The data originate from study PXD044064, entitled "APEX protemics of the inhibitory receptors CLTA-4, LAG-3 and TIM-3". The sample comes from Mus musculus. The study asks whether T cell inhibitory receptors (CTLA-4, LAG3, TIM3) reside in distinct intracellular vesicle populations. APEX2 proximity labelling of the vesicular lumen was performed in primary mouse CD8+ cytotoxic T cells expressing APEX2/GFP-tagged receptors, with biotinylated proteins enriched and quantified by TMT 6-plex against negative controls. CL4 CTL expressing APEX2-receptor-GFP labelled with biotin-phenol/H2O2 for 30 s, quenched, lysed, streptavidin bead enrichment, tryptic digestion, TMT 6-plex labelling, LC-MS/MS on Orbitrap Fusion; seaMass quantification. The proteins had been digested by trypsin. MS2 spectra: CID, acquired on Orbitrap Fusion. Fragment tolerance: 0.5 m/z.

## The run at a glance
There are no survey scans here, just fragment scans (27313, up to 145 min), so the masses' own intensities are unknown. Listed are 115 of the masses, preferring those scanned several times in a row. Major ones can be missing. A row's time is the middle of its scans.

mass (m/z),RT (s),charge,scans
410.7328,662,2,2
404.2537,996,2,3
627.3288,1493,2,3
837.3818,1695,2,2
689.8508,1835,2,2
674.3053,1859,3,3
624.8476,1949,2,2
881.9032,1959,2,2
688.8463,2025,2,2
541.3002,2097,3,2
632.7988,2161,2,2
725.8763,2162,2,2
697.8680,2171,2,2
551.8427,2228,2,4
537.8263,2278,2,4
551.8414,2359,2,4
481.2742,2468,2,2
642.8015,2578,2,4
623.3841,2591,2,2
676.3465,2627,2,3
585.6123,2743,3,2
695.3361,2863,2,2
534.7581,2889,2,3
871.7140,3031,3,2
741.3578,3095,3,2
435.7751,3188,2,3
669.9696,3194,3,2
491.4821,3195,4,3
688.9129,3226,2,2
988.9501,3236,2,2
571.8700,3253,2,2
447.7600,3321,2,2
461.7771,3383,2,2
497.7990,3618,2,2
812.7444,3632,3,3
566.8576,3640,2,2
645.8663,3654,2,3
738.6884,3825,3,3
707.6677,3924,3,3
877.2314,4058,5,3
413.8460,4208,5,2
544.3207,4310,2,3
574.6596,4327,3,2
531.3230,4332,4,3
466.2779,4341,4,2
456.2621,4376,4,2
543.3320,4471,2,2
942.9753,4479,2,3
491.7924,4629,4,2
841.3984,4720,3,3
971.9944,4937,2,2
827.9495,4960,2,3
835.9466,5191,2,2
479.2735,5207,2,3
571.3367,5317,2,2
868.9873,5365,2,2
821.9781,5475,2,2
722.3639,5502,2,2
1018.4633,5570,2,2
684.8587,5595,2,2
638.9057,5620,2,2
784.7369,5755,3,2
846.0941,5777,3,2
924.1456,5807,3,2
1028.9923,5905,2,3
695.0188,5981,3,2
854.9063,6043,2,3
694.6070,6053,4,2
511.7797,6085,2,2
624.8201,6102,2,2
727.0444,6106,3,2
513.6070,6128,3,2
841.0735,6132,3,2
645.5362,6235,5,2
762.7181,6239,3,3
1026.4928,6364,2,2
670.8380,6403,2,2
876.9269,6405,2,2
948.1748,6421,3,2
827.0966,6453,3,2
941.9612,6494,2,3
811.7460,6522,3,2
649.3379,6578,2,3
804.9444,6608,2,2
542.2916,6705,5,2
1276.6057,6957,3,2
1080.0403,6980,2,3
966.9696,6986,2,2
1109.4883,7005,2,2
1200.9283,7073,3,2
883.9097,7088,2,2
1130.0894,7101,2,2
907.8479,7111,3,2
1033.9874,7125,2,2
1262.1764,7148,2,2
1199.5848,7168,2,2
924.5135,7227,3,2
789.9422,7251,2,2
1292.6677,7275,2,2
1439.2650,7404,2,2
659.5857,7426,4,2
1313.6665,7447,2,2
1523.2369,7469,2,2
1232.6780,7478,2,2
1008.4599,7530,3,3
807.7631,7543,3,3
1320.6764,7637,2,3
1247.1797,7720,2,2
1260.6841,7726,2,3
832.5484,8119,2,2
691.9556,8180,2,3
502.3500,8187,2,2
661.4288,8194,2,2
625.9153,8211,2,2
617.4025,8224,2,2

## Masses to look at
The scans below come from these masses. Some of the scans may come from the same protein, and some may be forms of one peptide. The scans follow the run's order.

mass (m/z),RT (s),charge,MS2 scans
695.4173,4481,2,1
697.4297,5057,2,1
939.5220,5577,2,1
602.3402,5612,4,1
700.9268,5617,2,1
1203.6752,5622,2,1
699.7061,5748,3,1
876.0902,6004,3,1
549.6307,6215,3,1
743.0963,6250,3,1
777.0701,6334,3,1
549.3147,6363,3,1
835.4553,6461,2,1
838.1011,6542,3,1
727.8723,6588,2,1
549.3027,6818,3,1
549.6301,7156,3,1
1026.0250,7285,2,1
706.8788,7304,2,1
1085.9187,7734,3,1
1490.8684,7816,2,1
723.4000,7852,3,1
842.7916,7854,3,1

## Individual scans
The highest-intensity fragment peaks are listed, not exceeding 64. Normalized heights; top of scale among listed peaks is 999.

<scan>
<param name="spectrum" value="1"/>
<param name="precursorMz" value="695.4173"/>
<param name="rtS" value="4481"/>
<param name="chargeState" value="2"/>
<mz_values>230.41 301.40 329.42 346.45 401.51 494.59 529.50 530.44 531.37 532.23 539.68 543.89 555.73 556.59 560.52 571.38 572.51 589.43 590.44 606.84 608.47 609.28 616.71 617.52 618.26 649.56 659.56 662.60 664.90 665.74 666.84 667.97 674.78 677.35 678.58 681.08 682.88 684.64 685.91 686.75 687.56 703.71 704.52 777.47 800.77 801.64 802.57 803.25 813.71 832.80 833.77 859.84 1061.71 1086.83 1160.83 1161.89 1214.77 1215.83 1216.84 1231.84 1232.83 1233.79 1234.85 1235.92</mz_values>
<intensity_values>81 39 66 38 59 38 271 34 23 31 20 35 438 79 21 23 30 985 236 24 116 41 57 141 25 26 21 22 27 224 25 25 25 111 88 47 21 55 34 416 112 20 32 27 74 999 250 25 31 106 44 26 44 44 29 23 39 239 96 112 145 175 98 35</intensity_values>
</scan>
Suggested sequence: [TMT6plex]-VK[TMT6plex]DWVER - 95%
Interpreted peaks: [(589.43, "y4"), (704.52, "y5"), (1061.71, "y6"), (329.42, "b1"), (801.64, "b3"), (1086.83, "b5"), (1215.83, "b6"), (608.47, "b6^2"), (571.38, "y4-H2O"), (301.40, "a1"), (686.75, "prec-H2O^2"), (590.44, "y4+i"), (802.57, "b3+i"), (1216.84, "b6+i")]

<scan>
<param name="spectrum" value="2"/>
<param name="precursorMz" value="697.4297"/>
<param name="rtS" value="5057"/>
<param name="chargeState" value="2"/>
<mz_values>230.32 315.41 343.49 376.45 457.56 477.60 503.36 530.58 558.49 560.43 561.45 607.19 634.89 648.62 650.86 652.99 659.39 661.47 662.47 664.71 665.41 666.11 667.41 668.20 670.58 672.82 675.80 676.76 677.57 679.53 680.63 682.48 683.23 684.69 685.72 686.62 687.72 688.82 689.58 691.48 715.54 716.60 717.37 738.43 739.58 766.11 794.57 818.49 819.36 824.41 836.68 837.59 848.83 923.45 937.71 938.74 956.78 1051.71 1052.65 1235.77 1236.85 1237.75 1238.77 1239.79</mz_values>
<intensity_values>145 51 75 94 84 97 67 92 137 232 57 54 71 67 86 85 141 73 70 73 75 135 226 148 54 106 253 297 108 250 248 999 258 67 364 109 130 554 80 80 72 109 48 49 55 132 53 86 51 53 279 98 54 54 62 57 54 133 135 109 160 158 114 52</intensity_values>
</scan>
Suggested sequence: [TMT6plex]-INTPYVTK[TMT6plex] - 99%
Interpreted peaks: [(376.45, "y1"), (477.60, "y2"), (739.58, "y4"), (836.68, "y5"), (937.71, "y6"), (1051.71, "y7"), (343.49, "b1"), (457.56, "b2"), (558.49, "b3"), (818.49, "b5"), (315.41, "a1"), (530.58, "a3"), (688.82, "prec-H2O^2"), (819.36, "b5+i"), (837.59, "y5+i")]

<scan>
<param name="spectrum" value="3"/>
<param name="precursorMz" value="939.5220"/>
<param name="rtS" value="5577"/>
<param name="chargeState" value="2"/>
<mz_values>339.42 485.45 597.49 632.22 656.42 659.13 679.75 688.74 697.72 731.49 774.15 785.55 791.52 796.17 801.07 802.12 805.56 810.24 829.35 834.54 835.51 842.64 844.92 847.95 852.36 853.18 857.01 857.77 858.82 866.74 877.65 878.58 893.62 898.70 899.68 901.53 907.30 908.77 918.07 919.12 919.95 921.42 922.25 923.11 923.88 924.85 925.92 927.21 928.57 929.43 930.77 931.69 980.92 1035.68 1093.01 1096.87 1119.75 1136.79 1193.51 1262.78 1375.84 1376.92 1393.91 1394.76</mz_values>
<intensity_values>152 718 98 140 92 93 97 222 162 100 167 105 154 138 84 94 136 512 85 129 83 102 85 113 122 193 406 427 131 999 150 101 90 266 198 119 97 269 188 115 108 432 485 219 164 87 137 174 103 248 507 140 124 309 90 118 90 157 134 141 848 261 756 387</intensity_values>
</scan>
Suggested sequence: [TMT6plex]-VQQAELHTGSLPQIQ - 98%
Interpreted peaks: [(485.45, "y4"), (656.42, "b4"), (785.55, "b5"), (898.70, "b6"), (1035.68, "b7"), (1136.79, "b8"), (1393.91, "b11"), (810.24, "b13^2"), (866.74, "b14^2"), (1119.75, "b8-NH3"), (1262.78, "b10-H2O"), (1375.84, "b11-H2O"), (930.77, "prec-H2O^2"), (1376.92, "b11-H2O+i"), (1394.76, "b11+i")]

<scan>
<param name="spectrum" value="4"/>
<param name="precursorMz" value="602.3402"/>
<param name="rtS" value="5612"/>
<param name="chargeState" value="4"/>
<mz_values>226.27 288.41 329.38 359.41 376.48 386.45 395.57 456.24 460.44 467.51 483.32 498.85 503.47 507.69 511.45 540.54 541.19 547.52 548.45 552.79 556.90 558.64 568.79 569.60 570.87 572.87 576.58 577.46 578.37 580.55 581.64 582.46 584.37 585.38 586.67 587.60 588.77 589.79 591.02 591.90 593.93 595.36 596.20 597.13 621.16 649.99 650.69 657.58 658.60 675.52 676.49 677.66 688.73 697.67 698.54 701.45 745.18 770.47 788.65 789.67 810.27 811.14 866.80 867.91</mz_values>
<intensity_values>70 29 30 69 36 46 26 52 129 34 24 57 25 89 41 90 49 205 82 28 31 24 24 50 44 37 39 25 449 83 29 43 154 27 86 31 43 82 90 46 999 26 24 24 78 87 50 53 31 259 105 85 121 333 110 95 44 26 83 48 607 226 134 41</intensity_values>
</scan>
Suggested sequence: [TMT6plex]-VQQAELHTGSLPQIQSTALR - 99%
Interpreted peaks: [(288.41, "y2"), (359.41, "y3"), (460.44, "y4"), (547.52, "y5"), (675.52, "y6"), (788.65, "y7"), (507.69, "y9^2"), (329.38, "b1"), (697.67, "b11^2"), (810.27, "b13^2"), (866.80, "b14^2"), (688.73, "b11-H2O^2"), (548.45, "y5+i"), (676.49, "y6+i"), (789.67, "y7+i")]

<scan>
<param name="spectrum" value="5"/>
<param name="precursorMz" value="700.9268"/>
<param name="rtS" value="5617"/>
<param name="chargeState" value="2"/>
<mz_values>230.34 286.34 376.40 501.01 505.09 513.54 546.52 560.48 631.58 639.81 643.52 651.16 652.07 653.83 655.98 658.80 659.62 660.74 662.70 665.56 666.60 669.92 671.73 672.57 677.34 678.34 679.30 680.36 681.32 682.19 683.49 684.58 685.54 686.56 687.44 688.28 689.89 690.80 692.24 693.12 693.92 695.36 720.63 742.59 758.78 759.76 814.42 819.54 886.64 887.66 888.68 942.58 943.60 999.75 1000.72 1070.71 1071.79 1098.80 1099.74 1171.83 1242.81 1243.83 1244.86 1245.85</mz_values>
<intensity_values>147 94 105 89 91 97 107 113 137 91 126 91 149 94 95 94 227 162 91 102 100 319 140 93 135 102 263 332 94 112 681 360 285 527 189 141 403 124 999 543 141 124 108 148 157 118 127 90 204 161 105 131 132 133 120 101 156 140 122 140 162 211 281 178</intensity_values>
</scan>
Suggested sequence: [TMT6plex]-TQSIVQLVQR - 99%
Interpreted peaks: [(643.52, "y5"), (742.59, "y6"), (942.58, "y8"), (1070.71, "y9"), (546.52, "b3"), (659.62, "b4"), (758.78, "b5"), (886.64, "b6"), (999.75, "b7"), (1098.80, "b8"), (286.34, "y2-NH3"), (631.58, "a4"), (692.24, "prec-H2O^2"), (1099.74, "b8+i")]

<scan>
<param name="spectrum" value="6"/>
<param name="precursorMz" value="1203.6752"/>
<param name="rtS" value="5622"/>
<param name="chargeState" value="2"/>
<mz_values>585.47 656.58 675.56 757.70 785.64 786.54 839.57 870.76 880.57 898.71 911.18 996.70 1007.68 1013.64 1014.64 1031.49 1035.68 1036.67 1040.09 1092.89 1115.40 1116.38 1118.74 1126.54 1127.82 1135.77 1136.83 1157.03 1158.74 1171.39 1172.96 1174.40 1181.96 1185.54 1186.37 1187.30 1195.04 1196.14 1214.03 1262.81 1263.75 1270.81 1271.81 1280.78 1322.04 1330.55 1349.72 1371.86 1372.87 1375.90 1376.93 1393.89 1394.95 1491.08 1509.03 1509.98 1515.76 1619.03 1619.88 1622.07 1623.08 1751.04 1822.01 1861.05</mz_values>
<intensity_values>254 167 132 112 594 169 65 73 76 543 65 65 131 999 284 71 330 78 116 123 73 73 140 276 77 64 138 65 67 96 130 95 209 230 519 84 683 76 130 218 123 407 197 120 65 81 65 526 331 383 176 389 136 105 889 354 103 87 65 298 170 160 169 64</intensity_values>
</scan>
Against scan 3, this peptide measures about 528.31 Da heavier. The peaks in common include scan 3's b4, b5, b6, b7, b8 and b11. Shifted by that mass: that scan's y4 to 1013.64 (y9 here).
Suggested sequence: [TMT6plex]-VQQAELHTGSLPQIQSTALR - 99%
Interpreted peaks: [(675.56, "y6"), (1013.64, "y9"), (1126.54, "y10"), (1214.03, "y11"), (1270.81, "y12"), (1371.86, "y13"), (1509.03, "y14"), (1622.07, "y15"), (1751.04, "y16"), (1822.01, "y17"), (585.47, "b3"), (656.58, "b4"), (785.64, "b5"), (898.71, "b6"), (1035.68, "b7"), (1136.83, "b8"), (1280.78, "b10"), (1393.89, "b11"), (1491.08, "b12"), (1619.03, "b13"), (996.70, "y9-NH3"), (880.57, "b6-H2O"), (1118.74, "b8-H2O"), (1262.81, "b10-H2O"), (1375.90, "b11-H2O"), (757.70, "a5"), (870.76, "a6"), (1007.68, "a7"), (1195.04, "prec-H2O^2"), (786.54, "b5+i"), (1014.64, "y9+i"), (1036.67, "b7+i"), (1271.81, "y12+i"), (1372.87, "y13+i"), (1394.95, "b11+i"), (1509.98, "y14+i"), (1619.88, "b13+i"), (1623.08, "y15+i")]

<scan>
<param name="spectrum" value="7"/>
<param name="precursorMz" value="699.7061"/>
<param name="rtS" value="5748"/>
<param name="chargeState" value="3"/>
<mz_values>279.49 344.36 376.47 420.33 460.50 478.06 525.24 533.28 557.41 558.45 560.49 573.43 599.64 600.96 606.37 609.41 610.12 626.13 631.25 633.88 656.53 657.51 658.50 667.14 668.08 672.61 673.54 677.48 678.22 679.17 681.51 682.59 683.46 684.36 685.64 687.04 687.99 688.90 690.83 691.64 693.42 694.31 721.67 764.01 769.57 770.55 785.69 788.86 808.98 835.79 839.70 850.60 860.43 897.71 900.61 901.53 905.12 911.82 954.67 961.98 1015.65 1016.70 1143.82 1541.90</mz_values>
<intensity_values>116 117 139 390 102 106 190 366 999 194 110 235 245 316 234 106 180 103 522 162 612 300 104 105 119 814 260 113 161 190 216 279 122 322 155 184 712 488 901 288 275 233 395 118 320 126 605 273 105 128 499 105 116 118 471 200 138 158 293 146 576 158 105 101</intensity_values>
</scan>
Suggested sequence: [TMT6plex]-TELVLDDQGQLVHMNR - 99%
Interpreted peaks: [(420.33, "y3"), (557.41, "y4"), (279.49, "y4^2"), (656.53, "y5"), (769.57, "y6"), (897.71, "y7"), (954.67, "y8"), (478.06, "y8^2"), (599.64, "y10^2"), (460.50, "b2"), (573.43, "b3"), (672.61, "b4"), (785.69, "b5"), (900.61, "b6"), (1015.65, "b7"), (1143.82, "b8"), (600.96, "b9^2"), (721.67, "b11^2"), (839.70, "b13^2"), (905.12, "b14^2"), (558.45, "y4+i"), (657.51, "y5+i"), (673.54, "b4+i"), (770.55, "y6+i"), (901.53, "b6+i"), (1016.70, "b7+i")]

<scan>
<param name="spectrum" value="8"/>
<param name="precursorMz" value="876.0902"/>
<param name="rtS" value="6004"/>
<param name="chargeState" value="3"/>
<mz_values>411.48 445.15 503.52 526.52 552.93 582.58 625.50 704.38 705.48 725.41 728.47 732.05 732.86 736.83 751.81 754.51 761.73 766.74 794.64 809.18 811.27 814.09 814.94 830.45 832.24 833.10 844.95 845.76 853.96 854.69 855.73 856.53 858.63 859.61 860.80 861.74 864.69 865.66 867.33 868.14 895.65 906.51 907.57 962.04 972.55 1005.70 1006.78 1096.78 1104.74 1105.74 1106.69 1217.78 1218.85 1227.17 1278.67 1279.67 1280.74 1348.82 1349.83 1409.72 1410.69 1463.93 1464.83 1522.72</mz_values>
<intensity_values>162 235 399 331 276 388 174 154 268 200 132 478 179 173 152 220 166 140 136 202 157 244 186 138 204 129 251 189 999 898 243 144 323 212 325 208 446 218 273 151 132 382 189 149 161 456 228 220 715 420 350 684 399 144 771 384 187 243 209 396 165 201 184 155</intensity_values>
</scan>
Suggested sequence: [TMT6plex]-QSPNSYVVIM[Oxidation]NGSC[Trioxidation]VEVDVHR - 30%; else [TMT6plex]-QSPNSYVVIMNGSC[Trioxidation]VEVDVH[Oxidation]R - 5%
These differ only in where the modification sits.
Interpreted peaks (best match): [(411.48, "y3"), (526.52, "y4"), (625.50, "y5"), (754.51, "y6"), (1409.72, "y12"), (705.48, "y12^2"), (1522.72, "y13"), (860.80, "y15^2"), (728.47, "y19^3"), (906.51, "b6"), (1005.70, "b7"), (1104.74, "b8"), (1217.78, "b9"), (725.41, "b5-H2O"), (907.57, "b6+i"), (1006.78, "b7+i"), (1105.74, "b8+i"), (1218.85, "b9+i"), (1410.69, "y12+i")]

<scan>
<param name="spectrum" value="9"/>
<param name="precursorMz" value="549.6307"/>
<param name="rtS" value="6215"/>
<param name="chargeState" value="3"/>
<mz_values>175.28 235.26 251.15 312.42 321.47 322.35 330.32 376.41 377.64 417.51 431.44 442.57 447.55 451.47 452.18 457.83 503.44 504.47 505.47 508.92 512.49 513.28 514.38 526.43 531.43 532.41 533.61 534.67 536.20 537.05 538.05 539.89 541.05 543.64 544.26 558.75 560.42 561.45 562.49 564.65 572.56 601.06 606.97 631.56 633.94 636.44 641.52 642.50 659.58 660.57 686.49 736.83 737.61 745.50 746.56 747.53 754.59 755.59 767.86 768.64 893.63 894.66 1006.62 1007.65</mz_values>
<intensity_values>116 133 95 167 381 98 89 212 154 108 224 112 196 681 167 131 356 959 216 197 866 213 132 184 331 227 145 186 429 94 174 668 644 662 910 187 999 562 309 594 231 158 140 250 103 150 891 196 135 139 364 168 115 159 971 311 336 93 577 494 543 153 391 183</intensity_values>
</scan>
Suggested sequence: [TMT6plex]-NSISN[Deamidated]FLHSLER - 98%
Interpreted peaks: [(175.28, "y1"), (417.51, "y3"), (504.47, "y4"), (641.52, "y5"), (321.47, "y5^2"), (754.59, "y6"), (451.47, "y7^2"), (508.92, "y8^2"), (431.44, "b2"), (631.56, "b4"), (746.56, "b5"), (893.63, "b6"), (447.55, "b6^2"), (1006.62, "b7"), (572.56, "b8^2"), (442.57, "y7-H2O^2"), (526.43, "b3-H2O"), (606.97, "b9-H2O^2"), (505.47, "y4+i"), (642.50, "y5+i"), (747.53, "b5+i"), (755.59, "y6+i"), (894.66, "b6+i"), (1007.65, "b7+i")]

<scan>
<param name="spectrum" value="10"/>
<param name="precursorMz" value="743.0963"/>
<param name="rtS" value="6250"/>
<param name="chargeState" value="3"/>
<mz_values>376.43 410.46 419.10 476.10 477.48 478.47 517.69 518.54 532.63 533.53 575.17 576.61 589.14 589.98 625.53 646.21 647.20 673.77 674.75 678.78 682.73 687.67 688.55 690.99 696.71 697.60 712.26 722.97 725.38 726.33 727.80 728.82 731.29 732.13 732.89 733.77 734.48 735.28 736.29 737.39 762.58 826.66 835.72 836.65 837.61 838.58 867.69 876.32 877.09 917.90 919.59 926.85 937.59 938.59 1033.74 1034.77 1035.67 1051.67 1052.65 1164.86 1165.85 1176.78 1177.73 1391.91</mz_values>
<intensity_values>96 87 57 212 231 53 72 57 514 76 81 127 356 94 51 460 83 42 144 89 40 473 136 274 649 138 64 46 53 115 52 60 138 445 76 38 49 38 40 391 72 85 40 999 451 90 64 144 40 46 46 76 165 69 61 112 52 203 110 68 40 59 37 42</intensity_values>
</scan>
Compared with scan 2, this peptide measures about 833.42 Da heavier. Shared peaks include scan 2's y1, y2, y5, y6 and y7. Moved by the same mass: scan 2's b1 to 1176.78 (b9 here), b3 to 1391.91 (b11 here).
Suggested sequence: [TMT6plex]-QGPLHGMLINTPYVTK[TMT6plex] - 99%
Interpreted peaks: [(376.43, "y1"), (477.48, "y2"), (576.61, "y3"), (836.65, "y5"), (937.59, "y6"), (1051.67, "y7"), (1164.86, "y8"), (625.53, "b4"), (762.58, "b5"), (410.46, "b6^2"), (476.10, "b7^2"), (532.63, "b8^2"), (1176.78, "b9"), (589.14, "b9^2"), (646.21, "b10^2"), (1391.91, "b11"), (696.71, "b11^2"), (826.66, "b13^2"), (876.32, "b14^2"), (919.59, "y6-H2O"), (1033.74, "y7-H2O"), (1034.77, "y7-NH3"), (687.67, "b11-H2O^2"), (737.39, "prec-H2O^3"), (478.47, "y2+i"), (837.61, "y5+i"), (938.59, "y6+i"), (1035.67, "y7-NH3+i"), (1052.65, "y7+i"), (1165.85, "y8+i"), (1177.73, "b9+i")]

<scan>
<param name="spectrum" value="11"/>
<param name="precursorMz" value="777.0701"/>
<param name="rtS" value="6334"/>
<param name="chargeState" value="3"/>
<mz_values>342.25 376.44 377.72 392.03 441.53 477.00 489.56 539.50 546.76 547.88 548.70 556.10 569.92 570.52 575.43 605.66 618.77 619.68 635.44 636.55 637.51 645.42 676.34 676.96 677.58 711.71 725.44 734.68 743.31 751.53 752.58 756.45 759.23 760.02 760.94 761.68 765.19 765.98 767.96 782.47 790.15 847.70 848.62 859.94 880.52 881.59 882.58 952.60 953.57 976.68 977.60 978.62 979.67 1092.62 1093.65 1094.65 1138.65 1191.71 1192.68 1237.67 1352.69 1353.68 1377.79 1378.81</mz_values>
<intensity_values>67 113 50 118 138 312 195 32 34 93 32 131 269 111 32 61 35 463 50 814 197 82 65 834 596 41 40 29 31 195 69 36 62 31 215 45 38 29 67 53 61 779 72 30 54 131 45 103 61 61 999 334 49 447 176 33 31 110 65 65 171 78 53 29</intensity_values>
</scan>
Suggested sequence: [TMT6plex]-HMFHVAWVDPEDPYK[TMT6plex] - 99%
Interpreted peaks: [(539.50, "y2"), (636.55, "y3"), (751.53, "y4"), (880.52, "y5"), (977.60, "y6"), (489.56, "y6^2"), (1092.62, "y7"), (1191.71, "y8"), (1377.79, "y9"), (645.42, "b3"), (782.47, "b4"), (392.03, "b4^2"), (881.59, "b5"), (441.53, "b5^2"), (952.60, "b6"), (477.00, "b6^2"), (1138.65, "b7"), (569.92, "b7^2"), (1237.67, "b8"), (619.68, "b8^2"), (1352.69, "b9"), (676.96, "b9^2"), (790.15, "b11^2"), (847.70, "b12^2"), (376.44, "y1 or y4^2"), (637.51, "y3+i"), (752.58, "y4+i"), (882.58, "b5+i"), (953.57, "b6+i"), (978.62, "y6+i"), (1093.65, "y7+i"), (1192.68, "y8+i"), (1353.68, "b9+i"), (1378.81, "y9+i")]

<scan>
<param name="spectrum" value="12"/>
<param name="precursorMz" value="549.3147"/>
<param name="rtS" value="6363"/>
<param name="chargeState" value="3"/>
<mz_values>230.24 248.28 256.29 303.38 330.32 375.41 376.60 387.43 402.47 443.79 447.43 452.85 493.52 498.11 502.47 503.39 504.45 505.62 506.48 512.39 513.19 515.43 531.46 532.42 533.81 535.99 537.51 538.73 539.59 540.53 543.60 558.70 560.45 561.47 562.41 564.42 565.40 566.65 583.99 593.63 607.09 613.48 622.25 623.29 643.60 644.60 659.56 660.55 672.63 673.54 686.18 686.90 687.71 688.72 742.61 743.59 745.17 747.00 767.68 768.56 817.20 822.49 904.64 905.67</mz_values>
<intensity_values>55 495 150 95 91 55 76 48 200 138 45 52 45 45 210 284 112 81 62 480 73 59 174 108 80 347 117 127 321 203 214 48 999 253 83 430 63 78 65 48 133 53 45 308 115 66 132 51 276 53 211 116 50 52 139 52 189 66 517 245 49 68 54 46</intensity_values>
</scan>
Suggested sequence: [TMT6plex]-MNTQSIVQLVQR - 60%
Interpreted peaks: [(303.38, "y2"), (402.47, "y3"), (515.43, "y4"), (742.61, "y6"), (535.99, "y9^2"), (904.64, "b6"), (452.85, "b6^2"), (502.47, "b7^2"), (623.29, "b9^2"), (672.63, "b10^2"), (443.79, "b6-H2O^2"), (643.60, "y11^2 or y5"), (543.60, "prec-H2O^3"), (743.59, "y6+i")]

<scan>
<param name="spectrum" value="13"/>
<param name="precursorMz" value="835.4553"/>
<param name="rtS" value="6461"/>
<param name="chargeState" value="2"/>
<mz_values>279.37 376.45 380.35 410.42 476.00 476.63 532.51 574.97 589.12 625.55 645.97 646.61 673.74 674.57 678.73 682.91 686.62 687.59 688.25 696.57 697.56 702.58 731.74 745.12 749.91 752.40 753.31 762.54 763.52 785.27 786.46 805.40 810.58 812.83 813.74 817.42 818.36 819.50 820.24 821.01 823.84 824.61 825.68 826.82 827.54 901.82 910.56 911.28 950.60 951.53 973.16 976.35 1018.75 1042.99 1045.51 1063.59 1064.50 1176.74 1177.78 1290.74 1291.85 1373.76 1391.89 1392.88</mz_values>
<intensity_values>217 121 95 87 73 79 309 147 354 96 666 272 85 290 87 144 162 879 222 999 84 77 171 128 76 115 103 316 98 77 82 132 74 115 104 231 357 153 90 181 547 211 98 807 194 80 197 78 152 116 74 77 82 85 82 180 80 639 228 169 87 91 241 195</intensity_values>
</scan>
Against scan 10, this peptide measures about 557.37 Da lighter. Shared peaks include that scan's b6^2, b7^2, b8^2, b9, b9^2, b10^2, b11 and b11^2. Moved by the same mass: scan 10's y5 to 279.37 (y2 here), y6 to 380.35 (y3 here).
Suggested sequence: [TMT6plex]-QGPLHGMLINTPY - 99%
Interpreted peaks: [(279.37, "y2"), (380.35, "y3"), (1045.51, "y9"), (625.55, "b4"), (762.54, "b5"), (410.42, "b6^2"), (950.60, "b7"), (476.00, "b7^2"), (1063.59, "b8"), (532.51, "b8^2"), (1176.74, "b9"), (589.12, "b9^2"), (1290.74, "b10"), (645.97, "b10^2"), (1391.89, "b11"), (696.57, "b11^2"), (702.58, "y6-H2O"), (1373.76, "b11-H2O"), (826.82, "prec-H2O^2"), (763.52, "b5+i"), (951.53, "b7+i"), (1064.50, "b8+i"), (1177.78, "b9+i"), (1291.85, "b10+i"), (1392.88, "b11+i")]

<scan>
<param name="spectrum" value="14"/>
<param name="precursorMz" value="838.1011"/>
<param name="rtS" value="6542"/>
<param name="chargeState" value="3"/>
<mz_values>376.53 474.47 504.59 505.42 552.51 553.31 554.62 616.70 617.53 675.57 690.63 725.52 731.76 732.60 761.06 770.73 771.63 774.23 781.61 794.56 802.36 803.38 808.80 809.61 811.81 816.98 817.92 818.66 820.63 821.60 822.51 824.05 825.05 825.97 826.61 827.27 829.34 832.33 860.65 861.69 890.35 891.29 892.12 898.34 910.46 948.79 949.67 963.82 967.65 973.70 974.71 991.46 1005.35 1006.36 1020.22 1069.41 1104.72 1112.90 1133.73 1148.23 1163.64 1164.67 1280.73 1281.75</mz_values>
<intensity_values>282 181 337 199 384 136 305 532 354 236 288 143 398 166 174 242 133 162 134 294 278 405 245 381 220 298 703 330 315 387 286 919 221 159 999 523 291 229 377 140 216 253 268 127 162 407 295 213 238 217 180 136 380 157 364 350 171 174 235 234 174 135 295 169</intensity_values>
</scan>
Suggested sequence: [TMT6plex]-SAIDMYGHQFC[Carbamidomethyl]IENLQK[TMT6plex] - 99%
Interpreted peaks: [(376.53, "y1"), (504.59, "y2"), (731.76, "y4"), (860.65, "y5"), (973.70, "y6"), (1133.73, "y7"), (1280.73, "y8"), (802.36, "y11^2"), (910.46, "b6"), (967.65, "b7"), (1104.72, "b8"), (690.63, "b10^2"), (770.73, "b11^2"), (827.27, "b12^2"), (948.79, "b14^2"), (1005.35, "b15^2"), (1069.41, "b16^2"), (616.70, "b4 or b9^2"), (832.33, "prec-H2O^3"), (732.60, "y4+i"), (861.69, "y5+i"), (1281.75, "y8+i")]

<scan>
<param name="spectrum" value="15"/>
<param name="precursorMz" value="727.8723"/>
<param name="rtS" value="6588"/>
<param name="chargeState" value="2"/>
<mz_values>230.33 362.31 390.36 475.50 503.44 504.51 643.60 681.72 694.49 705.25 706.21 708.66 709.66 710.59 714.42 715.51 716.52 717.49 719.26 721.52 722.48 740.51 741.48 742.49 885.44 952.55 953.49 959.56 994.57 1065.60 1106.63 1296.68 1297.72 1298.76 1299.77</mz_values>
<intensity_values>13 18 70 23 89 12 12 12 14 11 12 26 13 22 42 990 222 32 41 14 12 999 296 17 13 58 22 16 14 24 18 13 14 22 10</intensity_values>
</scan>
Suggested sequence: [TMT6plex]-C[Carbamidomethyl]LPDPFFSSR - 99%
Interpreted peaks: [(740.51, "y6"), (952.55, "y8"), (1065.60, "y9"), (390.36, "b1"), (503.44, "b2"), (715.51, "b4"), (959.56, "b6"), (1106.63, "b7"), (362.31, "a1"), (475.50, "a2"), (504.51, "b2+i"), (716.52, "b4+i"), (741.48, "y6+i"), (953.49, "y8+i")]

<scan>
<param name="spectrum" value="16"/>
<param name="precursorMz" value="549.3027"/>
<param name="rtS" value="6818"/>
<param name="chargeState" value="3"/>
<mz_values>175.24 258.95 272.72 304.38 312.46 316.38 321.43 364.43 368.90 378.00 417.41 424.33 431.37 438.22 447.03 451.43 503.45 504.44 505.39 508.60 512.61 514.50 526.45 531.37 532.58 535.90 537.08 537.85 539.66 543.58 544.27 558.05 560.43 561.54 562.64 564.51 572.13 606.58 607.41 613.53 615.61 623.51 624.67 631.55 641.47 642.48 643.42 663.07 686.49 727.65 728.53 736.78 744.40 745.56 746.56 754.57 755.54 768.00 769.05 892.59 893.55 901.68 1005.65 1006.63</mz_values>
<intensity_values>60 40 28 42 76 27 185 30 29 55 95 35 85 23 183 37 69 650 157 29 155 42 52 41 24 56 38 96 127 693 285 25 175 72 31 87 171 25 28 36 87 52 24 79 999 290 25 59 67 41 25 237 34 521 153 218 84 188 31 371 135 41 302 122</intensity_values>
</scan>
Relative to scan 9, the neutral mass is about 0.98 Da lighter. Recurring here: that scan's y1, y3, y4, y5, y5^2, y6, y7^2 and y8^2.
Suggested sequence: [TMT6plex]-NSISNFLHSLER - 99%
Interpreted peaks: [(175.24, "y1"), (304.38, "y2"), (417.41, "y3"), (504.44, "y4"), (641.47, "y5"), (321.43, "y5^2"), (754.57, "y6"), (378.00, "y6^2"), (901.68, "y7"), (451.43, "y7^2"), (508.60, "y8^2"), (431.37, "b2"), (631.55, "b4"), (745.56, "b5"), (892.59, "b6"), (447.03, "b6^2"), (1005.65, "b7"), (503.45, "b7^2"), (572.13, "b8^2"), (615.61, "b9^2"), (736.78, "b11^2"), (623.51, "y5-H2O"), (526.45, "b3-H2O"), (613.53, "b4-H2O"), (316.38, "a1"), (543.58, "prec-H2O^3"), (505.39, "y4+i"), (624.67, "y5-H2O+i"), (642.48, "y5+i"), (746.56, "b5+i"), (755.54, "y6+i"), (893.55, "b6+i"), (1006.63, "b7+i")]

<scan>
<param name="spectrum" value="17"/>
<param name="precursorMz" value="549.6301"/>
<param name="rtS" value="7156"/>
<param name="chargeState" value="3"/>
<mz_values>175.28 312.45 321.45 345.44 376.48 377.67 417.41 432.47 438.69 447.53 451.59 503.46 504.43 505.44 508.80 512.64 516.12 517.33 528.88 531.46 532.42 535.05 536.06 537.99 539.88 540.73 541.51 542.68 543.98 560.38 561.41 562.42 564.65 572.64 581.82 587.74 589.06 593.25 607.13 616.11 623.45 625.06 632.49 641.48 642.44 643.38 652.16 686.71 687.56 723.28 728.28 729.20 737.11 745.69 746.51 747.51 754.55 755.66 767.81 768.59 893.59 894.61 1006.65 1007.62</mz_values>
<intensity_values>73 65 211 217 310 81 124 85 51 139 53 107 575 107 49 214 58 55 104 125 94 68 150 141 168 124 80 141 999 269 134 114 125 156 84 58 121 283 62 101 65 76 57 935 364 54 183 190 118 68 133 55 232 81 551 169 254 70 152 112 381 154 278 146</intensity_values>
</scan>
The same precursor as scan 9, but 16 min later. A modification may sit on another residue here, which would move the fragments between the two sites. The peaks in common include that scan's b8^2, y1, y3, y4, y5, y5^2, y6 and y7^2.
Suggested sequence: [TMT6plex]-N[Deamidated]SISNFLHSLER - 65%; else [TMT6plex]-NSISN[Deamidated]FLHSLER - 35%
These differ only in where the modification sits.
Interpreted peaks (best match): [(175.28, "y1"), (417.41, "y3"), (504.43, "y4"), (641.48, "y5"), (321.45, "y5^2"), (754.55, "y6"), (451.59, "y7^2"), (652.16, "y11^2"), (345.44, "b1"), (432.47, "b2"), (632.49, "b4"), (746.51, "b5"), (893.59, "b6"), (447.53, "b6^2"), (1006.65, "b7"), (572.64, "b8^2"), (616.11, "b9^2"), (737.11, "b11^2"), (623.45, "y5-H2O"), (607.13, "b9-H2O^2"), (543.98, "prec-H2O^3"), (505.44, "y4+i"), (642.44, "y5+i"), (747.51, "b5+i"), (755.66, "y6+i"), (894.61, "b6+i"), (1007.62, "b7+i")]

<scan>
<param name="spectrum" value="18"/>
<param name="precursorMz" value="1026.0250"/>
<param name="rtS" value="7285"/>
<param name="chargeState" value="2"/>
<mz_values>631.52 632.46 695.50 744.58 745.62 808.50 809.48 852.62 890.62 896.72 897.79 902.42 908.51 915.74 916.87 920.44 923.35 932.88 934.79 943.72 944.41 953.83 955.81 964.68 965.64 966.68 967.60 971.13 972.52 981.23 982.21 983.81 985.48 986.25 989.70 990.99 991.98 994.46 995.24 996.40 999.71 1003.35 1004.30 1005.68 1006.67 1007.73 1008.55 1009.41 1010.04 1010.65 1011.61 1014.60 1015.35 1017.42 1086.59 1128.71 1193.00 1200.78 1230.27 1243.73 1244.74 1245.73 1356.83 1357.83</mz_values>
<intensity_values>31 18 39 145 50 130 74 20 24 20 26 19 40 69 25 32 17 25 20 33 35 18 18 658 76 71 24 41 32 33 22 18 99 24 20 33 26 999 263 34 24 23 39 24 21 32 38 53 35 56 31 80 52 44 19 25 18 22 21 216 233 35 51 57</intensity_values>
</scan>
Suggested sequence: [TMT6plex]-SLGTTYIYDIPEM[Oxidation]FR - 50%
Interpreted peaks: [(695.50, "y5"), (808.50, "y6"), (965.64, "b7"), (1128.71, "b8"), (1243.73, "b9"), (1356.83, "b10"), (809.48, "y6+i")]

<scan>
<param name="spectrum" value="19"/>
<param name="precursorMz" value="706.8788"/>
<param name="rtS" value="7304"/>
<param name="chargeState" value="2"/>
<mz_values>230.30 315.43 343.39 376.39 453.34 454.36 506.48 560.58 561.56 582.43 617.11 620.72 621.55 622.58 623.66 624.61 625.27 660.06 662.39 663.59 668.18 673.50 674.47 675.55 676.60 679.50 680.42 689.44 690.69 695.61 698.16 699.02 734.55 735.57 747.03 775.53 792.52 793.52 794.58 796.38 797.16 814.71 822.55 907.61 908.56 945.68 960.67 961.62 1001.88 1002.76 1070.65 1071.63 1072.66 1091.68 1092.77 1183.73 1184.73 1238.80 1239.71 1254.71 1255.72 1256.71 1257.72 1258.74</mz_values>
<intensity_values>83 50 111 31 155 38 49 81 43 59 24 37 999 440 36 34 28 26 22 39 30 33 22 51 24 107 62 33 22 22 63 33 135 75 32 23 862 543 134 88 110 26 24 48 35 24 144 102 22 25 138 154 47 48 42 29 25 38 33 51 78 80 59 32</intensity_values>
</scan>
Suggested sequence: [TMT6plex]-IYDIPEMFR - 99%
Interpreted peaks: [(453.34, "y3"), (582.43, "y4"), (679.50, "y5"), (792.52, "y6"), (907.61, "y7"), (1070.65, "y8"), (343.39, "b1"), (506.48, "b2"), (621.55, "b3"), (734.55, "b4"), (960.67, "b6"), (1091.68, "b7"), (1238.80, "b8"), (662.39, "y5-NH3"), (775.53, "y6-NH3"), (315.43, "a1"), (698.16, "prec-H2O^2"), (622.58, "b3+i"), (680.42, "y5+i"), (735.57, "b4+i"), (793.52, "y6+i"), (908.56, "y7+i"), (961.62, "b6+i"), (1092.77, "b7+i"), (1239.71, "b8+i")]

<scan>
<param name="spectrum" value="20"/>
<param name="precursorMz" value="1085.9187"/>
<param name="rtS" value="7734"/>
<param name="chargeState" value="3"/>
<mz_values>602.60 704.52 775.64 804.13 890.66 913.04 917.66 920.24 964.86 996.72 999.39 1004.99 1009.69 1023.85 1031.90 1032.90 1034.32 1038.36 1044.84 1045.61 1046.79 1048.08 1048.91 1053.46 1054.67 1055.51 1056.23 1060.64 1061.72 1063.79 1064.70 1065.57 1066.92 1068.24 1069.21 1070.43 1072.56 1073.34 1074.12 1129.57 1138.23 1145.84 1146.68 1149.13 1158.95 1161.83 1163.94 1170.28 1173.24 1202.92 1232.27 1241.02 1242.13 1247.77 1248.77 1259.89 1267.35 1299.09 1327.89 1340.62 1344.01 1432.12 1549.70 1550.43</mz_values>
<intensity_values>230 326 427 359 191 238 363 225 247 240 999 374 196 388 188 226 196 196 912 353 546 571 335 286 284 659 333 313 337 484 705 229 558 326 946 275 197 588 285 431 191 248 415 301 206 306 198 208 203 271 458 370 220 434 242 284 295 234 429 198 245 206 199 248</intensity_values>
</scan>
Suggested sequence: [TMT6plex]-EENK[TMT6plex]SDMNTVLNYIFSHAQVTK[TMT6plex] - 99%
Interpreted peaks: [(704.52, "y4"), (775.64, "y5"), (1146.68, "y8"), (1259.89, "y9"), (1048.08, "y16^2"), (1149.13, "y18^2"), (1327.89, "y19^2"), (1161.83, "b6"), (804.13, "b10^2"), (917.66, "b12^2"), (1055.51, "b14^2"), (1129.57, "b15^2"), (1241.02, "b17^2"), (1340.62, "b19^2"), (1163.94, "b16-H2O^2"), (999.39, "b13^2 or y7"), (1046.79, "b5 or b14-H2O^2")]

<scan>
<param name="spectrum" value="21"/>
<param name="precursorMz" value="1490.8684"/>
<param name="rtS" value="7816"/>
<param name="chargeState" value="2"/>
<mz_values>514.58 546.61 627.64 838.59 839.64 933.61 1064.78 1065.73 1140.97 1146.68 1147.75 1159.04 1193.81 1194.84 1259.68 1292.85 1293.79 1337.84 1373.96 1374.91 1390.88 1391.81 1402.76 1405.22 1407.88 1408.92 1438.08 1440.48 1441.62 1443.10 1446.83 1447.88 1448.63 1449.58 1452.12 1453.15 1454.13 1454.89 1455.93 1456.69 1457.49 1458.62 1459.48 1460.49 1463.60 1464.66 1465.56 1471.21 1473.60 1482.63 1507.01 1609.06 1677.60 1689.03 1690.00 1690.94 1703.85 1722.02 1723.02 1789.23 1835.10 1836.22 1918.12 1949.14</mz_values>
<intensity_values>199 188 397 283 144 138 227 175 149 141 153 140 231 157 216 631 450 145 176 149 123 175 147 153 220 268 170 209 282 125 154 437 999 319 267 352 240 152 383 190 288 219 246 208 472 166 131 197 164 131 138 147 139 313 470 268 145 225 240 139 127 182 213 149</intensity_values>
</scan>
Suggested sequence: [TMT6plex]-GQVLPAHTLLNTVDVELIYEGIK[TMT6plex] - 99%
Interpreted peaks: [(546.61, "y3"), (838.59, "y5"), (1064.78, "y7"), (1193.81, "y8"), (1292.85, "y9"), (1407.88, "y10"), (1507.01, "y11"), (1722.02, "y13"), (1835.10, "y14"), (627.64, "b4"), (1146.68, "b9"), (1373.96, "b11"), (1689.03, "b14"), (933.61, "y6-H2O"), (1390.88, "y10-NH3"), (839.64, "y5+i"), (1065.73, "y7+i"), (1194.84, "y8+i"), (1293.79, "y9+i"), (1374.91, "b11+i"), (1723.02, "y13+i")]

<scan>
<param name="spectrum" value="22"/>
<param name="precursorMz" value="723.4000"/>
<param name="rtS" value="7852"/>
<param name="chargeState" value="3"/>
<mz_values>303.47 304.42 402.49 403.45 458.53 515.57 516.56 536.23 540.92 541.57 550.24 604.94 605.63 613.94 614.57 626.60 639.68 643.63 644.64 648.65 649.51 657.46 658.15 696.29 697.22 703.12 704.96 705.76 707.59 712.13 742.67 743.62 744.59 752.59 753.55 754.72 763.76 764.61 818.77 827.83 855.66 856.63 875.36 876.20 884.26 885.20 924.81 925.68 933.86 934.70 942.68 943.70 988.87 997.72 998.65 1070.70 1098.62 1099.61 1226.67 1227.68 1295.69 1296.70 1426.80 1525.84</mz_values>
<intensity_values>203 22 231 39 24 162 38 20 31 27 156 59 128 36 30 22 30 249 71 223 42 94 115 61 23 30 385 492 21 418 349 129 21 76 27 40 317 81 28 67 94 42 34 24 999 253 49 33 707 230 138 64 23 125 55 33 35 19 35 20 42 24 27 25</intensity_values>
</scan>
Relative to scan 5, the neutral mass is about 767.34 Da heavier. The peaks in common include that scan's y5, y6 and y8. Shifted by that mass: scan 5's b4 to 1426.80 (b10 here).
Suggested sequence: [TMT6plex]-EVFFMNTQSIVQLVQR - 99%
Interpreted peaks: [(303.47, "y2"), (402.49, "y3"), (515.57, "y4"), (643.63, "y5"), (742.67, "y6"), (942.68, "y8"), (458.53, "b2"), (605.63, "b3"), (752.59, "b4"), (997.72, "b6"), (1098.62, "b7"), (550.24, "b7^2"), (1226.67, "b8"), (613.94, "b8^2"), (657.46, "b9^2"), (1426.80, "b10"), (763.76, "b11^2"), (827.83, "b12^2"), (884.26, "b13^2"), (933.86, "b14^2"), (626.60, "y5-NH3"), (648.65, "b9-H2O^2"), (704.96, "b10-H2O^2"), (754.72, "b11-H2O^2"), (818.77, "b12-H2O^2"), (875.36, "b13-H2O^2"), (988.87, "b15-H2O^2"), (855.66, "y7 or a5"), (403.45, "y3+i"), (516.56, "y4+i"), (644.64, "y5+i"), (743.62, "y6+i"), (753.55, "b4+i"), (943.70, "y8+i"), (998.65, "b6+i"), (1099.61, "b7+i"), (1227.68, "b8+i")]

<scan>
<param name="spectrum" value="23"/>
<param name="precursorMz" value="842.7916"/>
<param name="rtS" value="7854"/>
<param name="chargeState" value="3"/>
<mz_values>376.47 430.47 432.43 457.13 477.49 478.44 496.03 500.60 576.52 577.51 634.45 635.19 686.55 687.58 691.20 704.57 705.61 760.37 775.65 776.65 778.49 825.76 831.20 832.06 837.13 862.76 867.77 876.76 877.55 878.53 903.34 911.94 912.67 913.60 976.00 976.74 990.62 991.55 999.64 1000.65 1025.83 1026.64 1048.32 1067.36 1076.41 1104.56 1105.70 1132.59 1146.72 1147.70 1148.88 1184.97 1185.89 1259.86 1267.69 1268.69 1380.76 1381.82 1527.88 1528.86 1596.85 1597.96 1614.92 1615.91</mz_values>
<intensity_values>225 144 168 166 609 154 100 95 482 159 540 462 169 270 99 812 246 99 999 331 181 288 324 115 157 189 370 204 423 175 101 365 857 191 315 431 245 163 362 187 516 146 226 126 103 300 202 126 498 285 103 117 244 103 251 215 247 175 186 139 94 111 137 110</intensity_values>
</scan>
Relative to scan 20, this peptide measures about 729.38 Da lighter. Recurring here: scan 20's y4, y5, y8, y9 and y16^2. Moved by the same mass, divided by the ion's charge: scan 20's b6 to 432.43 (b2 here), b14^2 to 691.20 (b10^2 here), b17^2 to 876.76 (b13^2 here), b19^2 to 976.00 (b15^2 here).
Suggested sequence: [TMT6plex]-SDMNTVLNYIFSHAQVTK[TMT6plex] - 99%
Interpreted peaks: [(376.47, "y1"), (477.49, "y2"), (576.52, "y3"), (704.57, "y4"), (775.65, "y5"), (912.67, "y6"), (457.13, "y6^2"), (999.64, "y7"), (500.60, "y7^2"), (1146.72, "y8"), (1259.86, "y9"), (825.76, "y12^2"), (1048.32, "y16^2"), (432.43, "b2"), (778.49, "b5"), (877.55, "b6"), (990.62, "b7"), (496.03, "b7^2"), (1104.56, "b8"), (1267.69, "b9"), (634.45, "b9^2"), (1380.76, "b10"), (691.20, "b10^2"), (1527.88, "b11"), (1614.92, "b12"), (876.76, "b13^2"), (911.94, "b14^2"), (976.00, "b15^2"), (1025.83, "b16^2"), (1076.41, "b17^2"), (686.55, "y4-H2O"), (687.58, "y4-NH3"), (867.77, "b13-H2O^2"), (1067.36, "b17-H2O^2"), (837.13, "prec-H2O^3"), (478.44, "y2+i"), (577.51, "y3+i"), (705.61, "y4+i"), (776.65, "y5+i"), (878.53, "b6+i"), (913.60, "y6+i"), (991.55, "b7+i"), (1000.65, "y7+i"), (1147.70, "y8+i"), (1268.69, "b9+i"), (1381.82, "b10+i"), (1528.86, "b11+i"), (1615.91, "b12+i")]

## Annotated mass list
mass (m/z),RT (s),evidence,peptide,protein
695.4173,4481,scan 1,[TMT6plex]-VK[TMT6plex]DWVER,Acaca
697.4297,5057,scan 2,[TMT6plex]-INTPYVTK[TMT6plex],Acaca (or a close relative)
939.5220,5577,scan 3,[TMT6plex]-VQQAELHTGSLPQIQ,Acaca
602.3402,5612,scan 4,[TMT6plex]-VQQAELHTGSLPQIQSTALR,Acaca
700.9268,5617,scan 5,[TMT6plex]-TQSIVQLVQR,Acaca (or a close relative)
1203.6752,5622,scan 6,[TMT6plex]-VQQAELHTGSLPQIQSTALR,Acaca
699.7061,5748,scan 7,[TMT6plex]-TELVLDDQGQLVHMNR,Acaca
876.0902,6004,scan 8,[TMT6plex]-QSPNSYVVIM[Oxidation]NGSC[Trioxidation]VEVDVHR (only a guess),"Acaca, if the peptide is right"
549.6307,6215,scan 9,[TMT6plex]-NSISN[Deamidated]FLHSLER,Acaca
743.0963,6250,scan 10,[TMT6plex]-QGPLHGMLINTPYVTK[TMT6plex],Acaca
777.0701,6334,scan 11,[TMT6plex]-HMFHVAWVDPEDPYK[TMT6plex],Acaca
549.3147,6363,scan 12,[TMT6plex]-MNTQSIVQLVQR (uncertain),"Acaca (or a close relative), if the peptide is right"
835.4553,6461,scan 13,[TMT6plex]-QGPLHGMLINTPY,Acaca
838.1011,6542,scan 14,[TMT6plex]-SAIDMYGHQFC[Carbamidomethyl]IENLQK[TMT6plex],Acaca
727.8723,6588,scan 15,[TMT6plex]-C[Carbamidomethyl]LPDPFFSSR,Acaca
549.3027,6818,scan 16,[TMT6plex]-NSISNFLHSLER,Acaca
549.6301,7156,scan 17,[TMT6plex]-N[Deamidated]SISNFLHSLER (site uncertain),Acaca
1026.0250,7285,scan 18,[TMT6plex]-SLGTTYIYDIPEM[Oxidation]FR (only a guess),"Acaca, if the peptide is right"
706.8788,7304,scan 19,[TMT6plex]-IYDIPEMFR,Acaca
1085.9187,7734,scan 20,[TMT6plex]-EENK[TMT6plex]SDMNTVLNYIFSHAQVTK[TMT6plex],Acaca
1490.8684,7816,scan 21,[TMT6plex]-GQVLPAHTLLNTVDVELIYEGIK[TMT6plex],Acaca
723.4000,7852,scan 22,[TMT6plex]-EVFFMNTQSIVQLVQR,Acaca (or a close relative)
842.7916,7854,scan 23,[TMT6plex]-SDMNTVLNYIFSHAQVTK[TMT6plex],Acaca

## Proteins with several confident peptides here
- Scans 1, 2, 3, 4, 5, 6, 7, 9, 10, 11, 13, 14, 15, 16, 17, 19, 20, 21, 22 and 23: 17 peptides of Acetyl-CoA carboxylase 1 (Acaca, Q5SWU9). These scans cover residues 645-679, 825-844, 867-883, 958-973, 1014-1035, 1105-1121, 1564-1579, 1597-1605, 1634-1649 and 1731-1745 of its 2345 residues. 3 of the peptides could also come from a close relative. Scans 8, 12 and 18 may belong here too.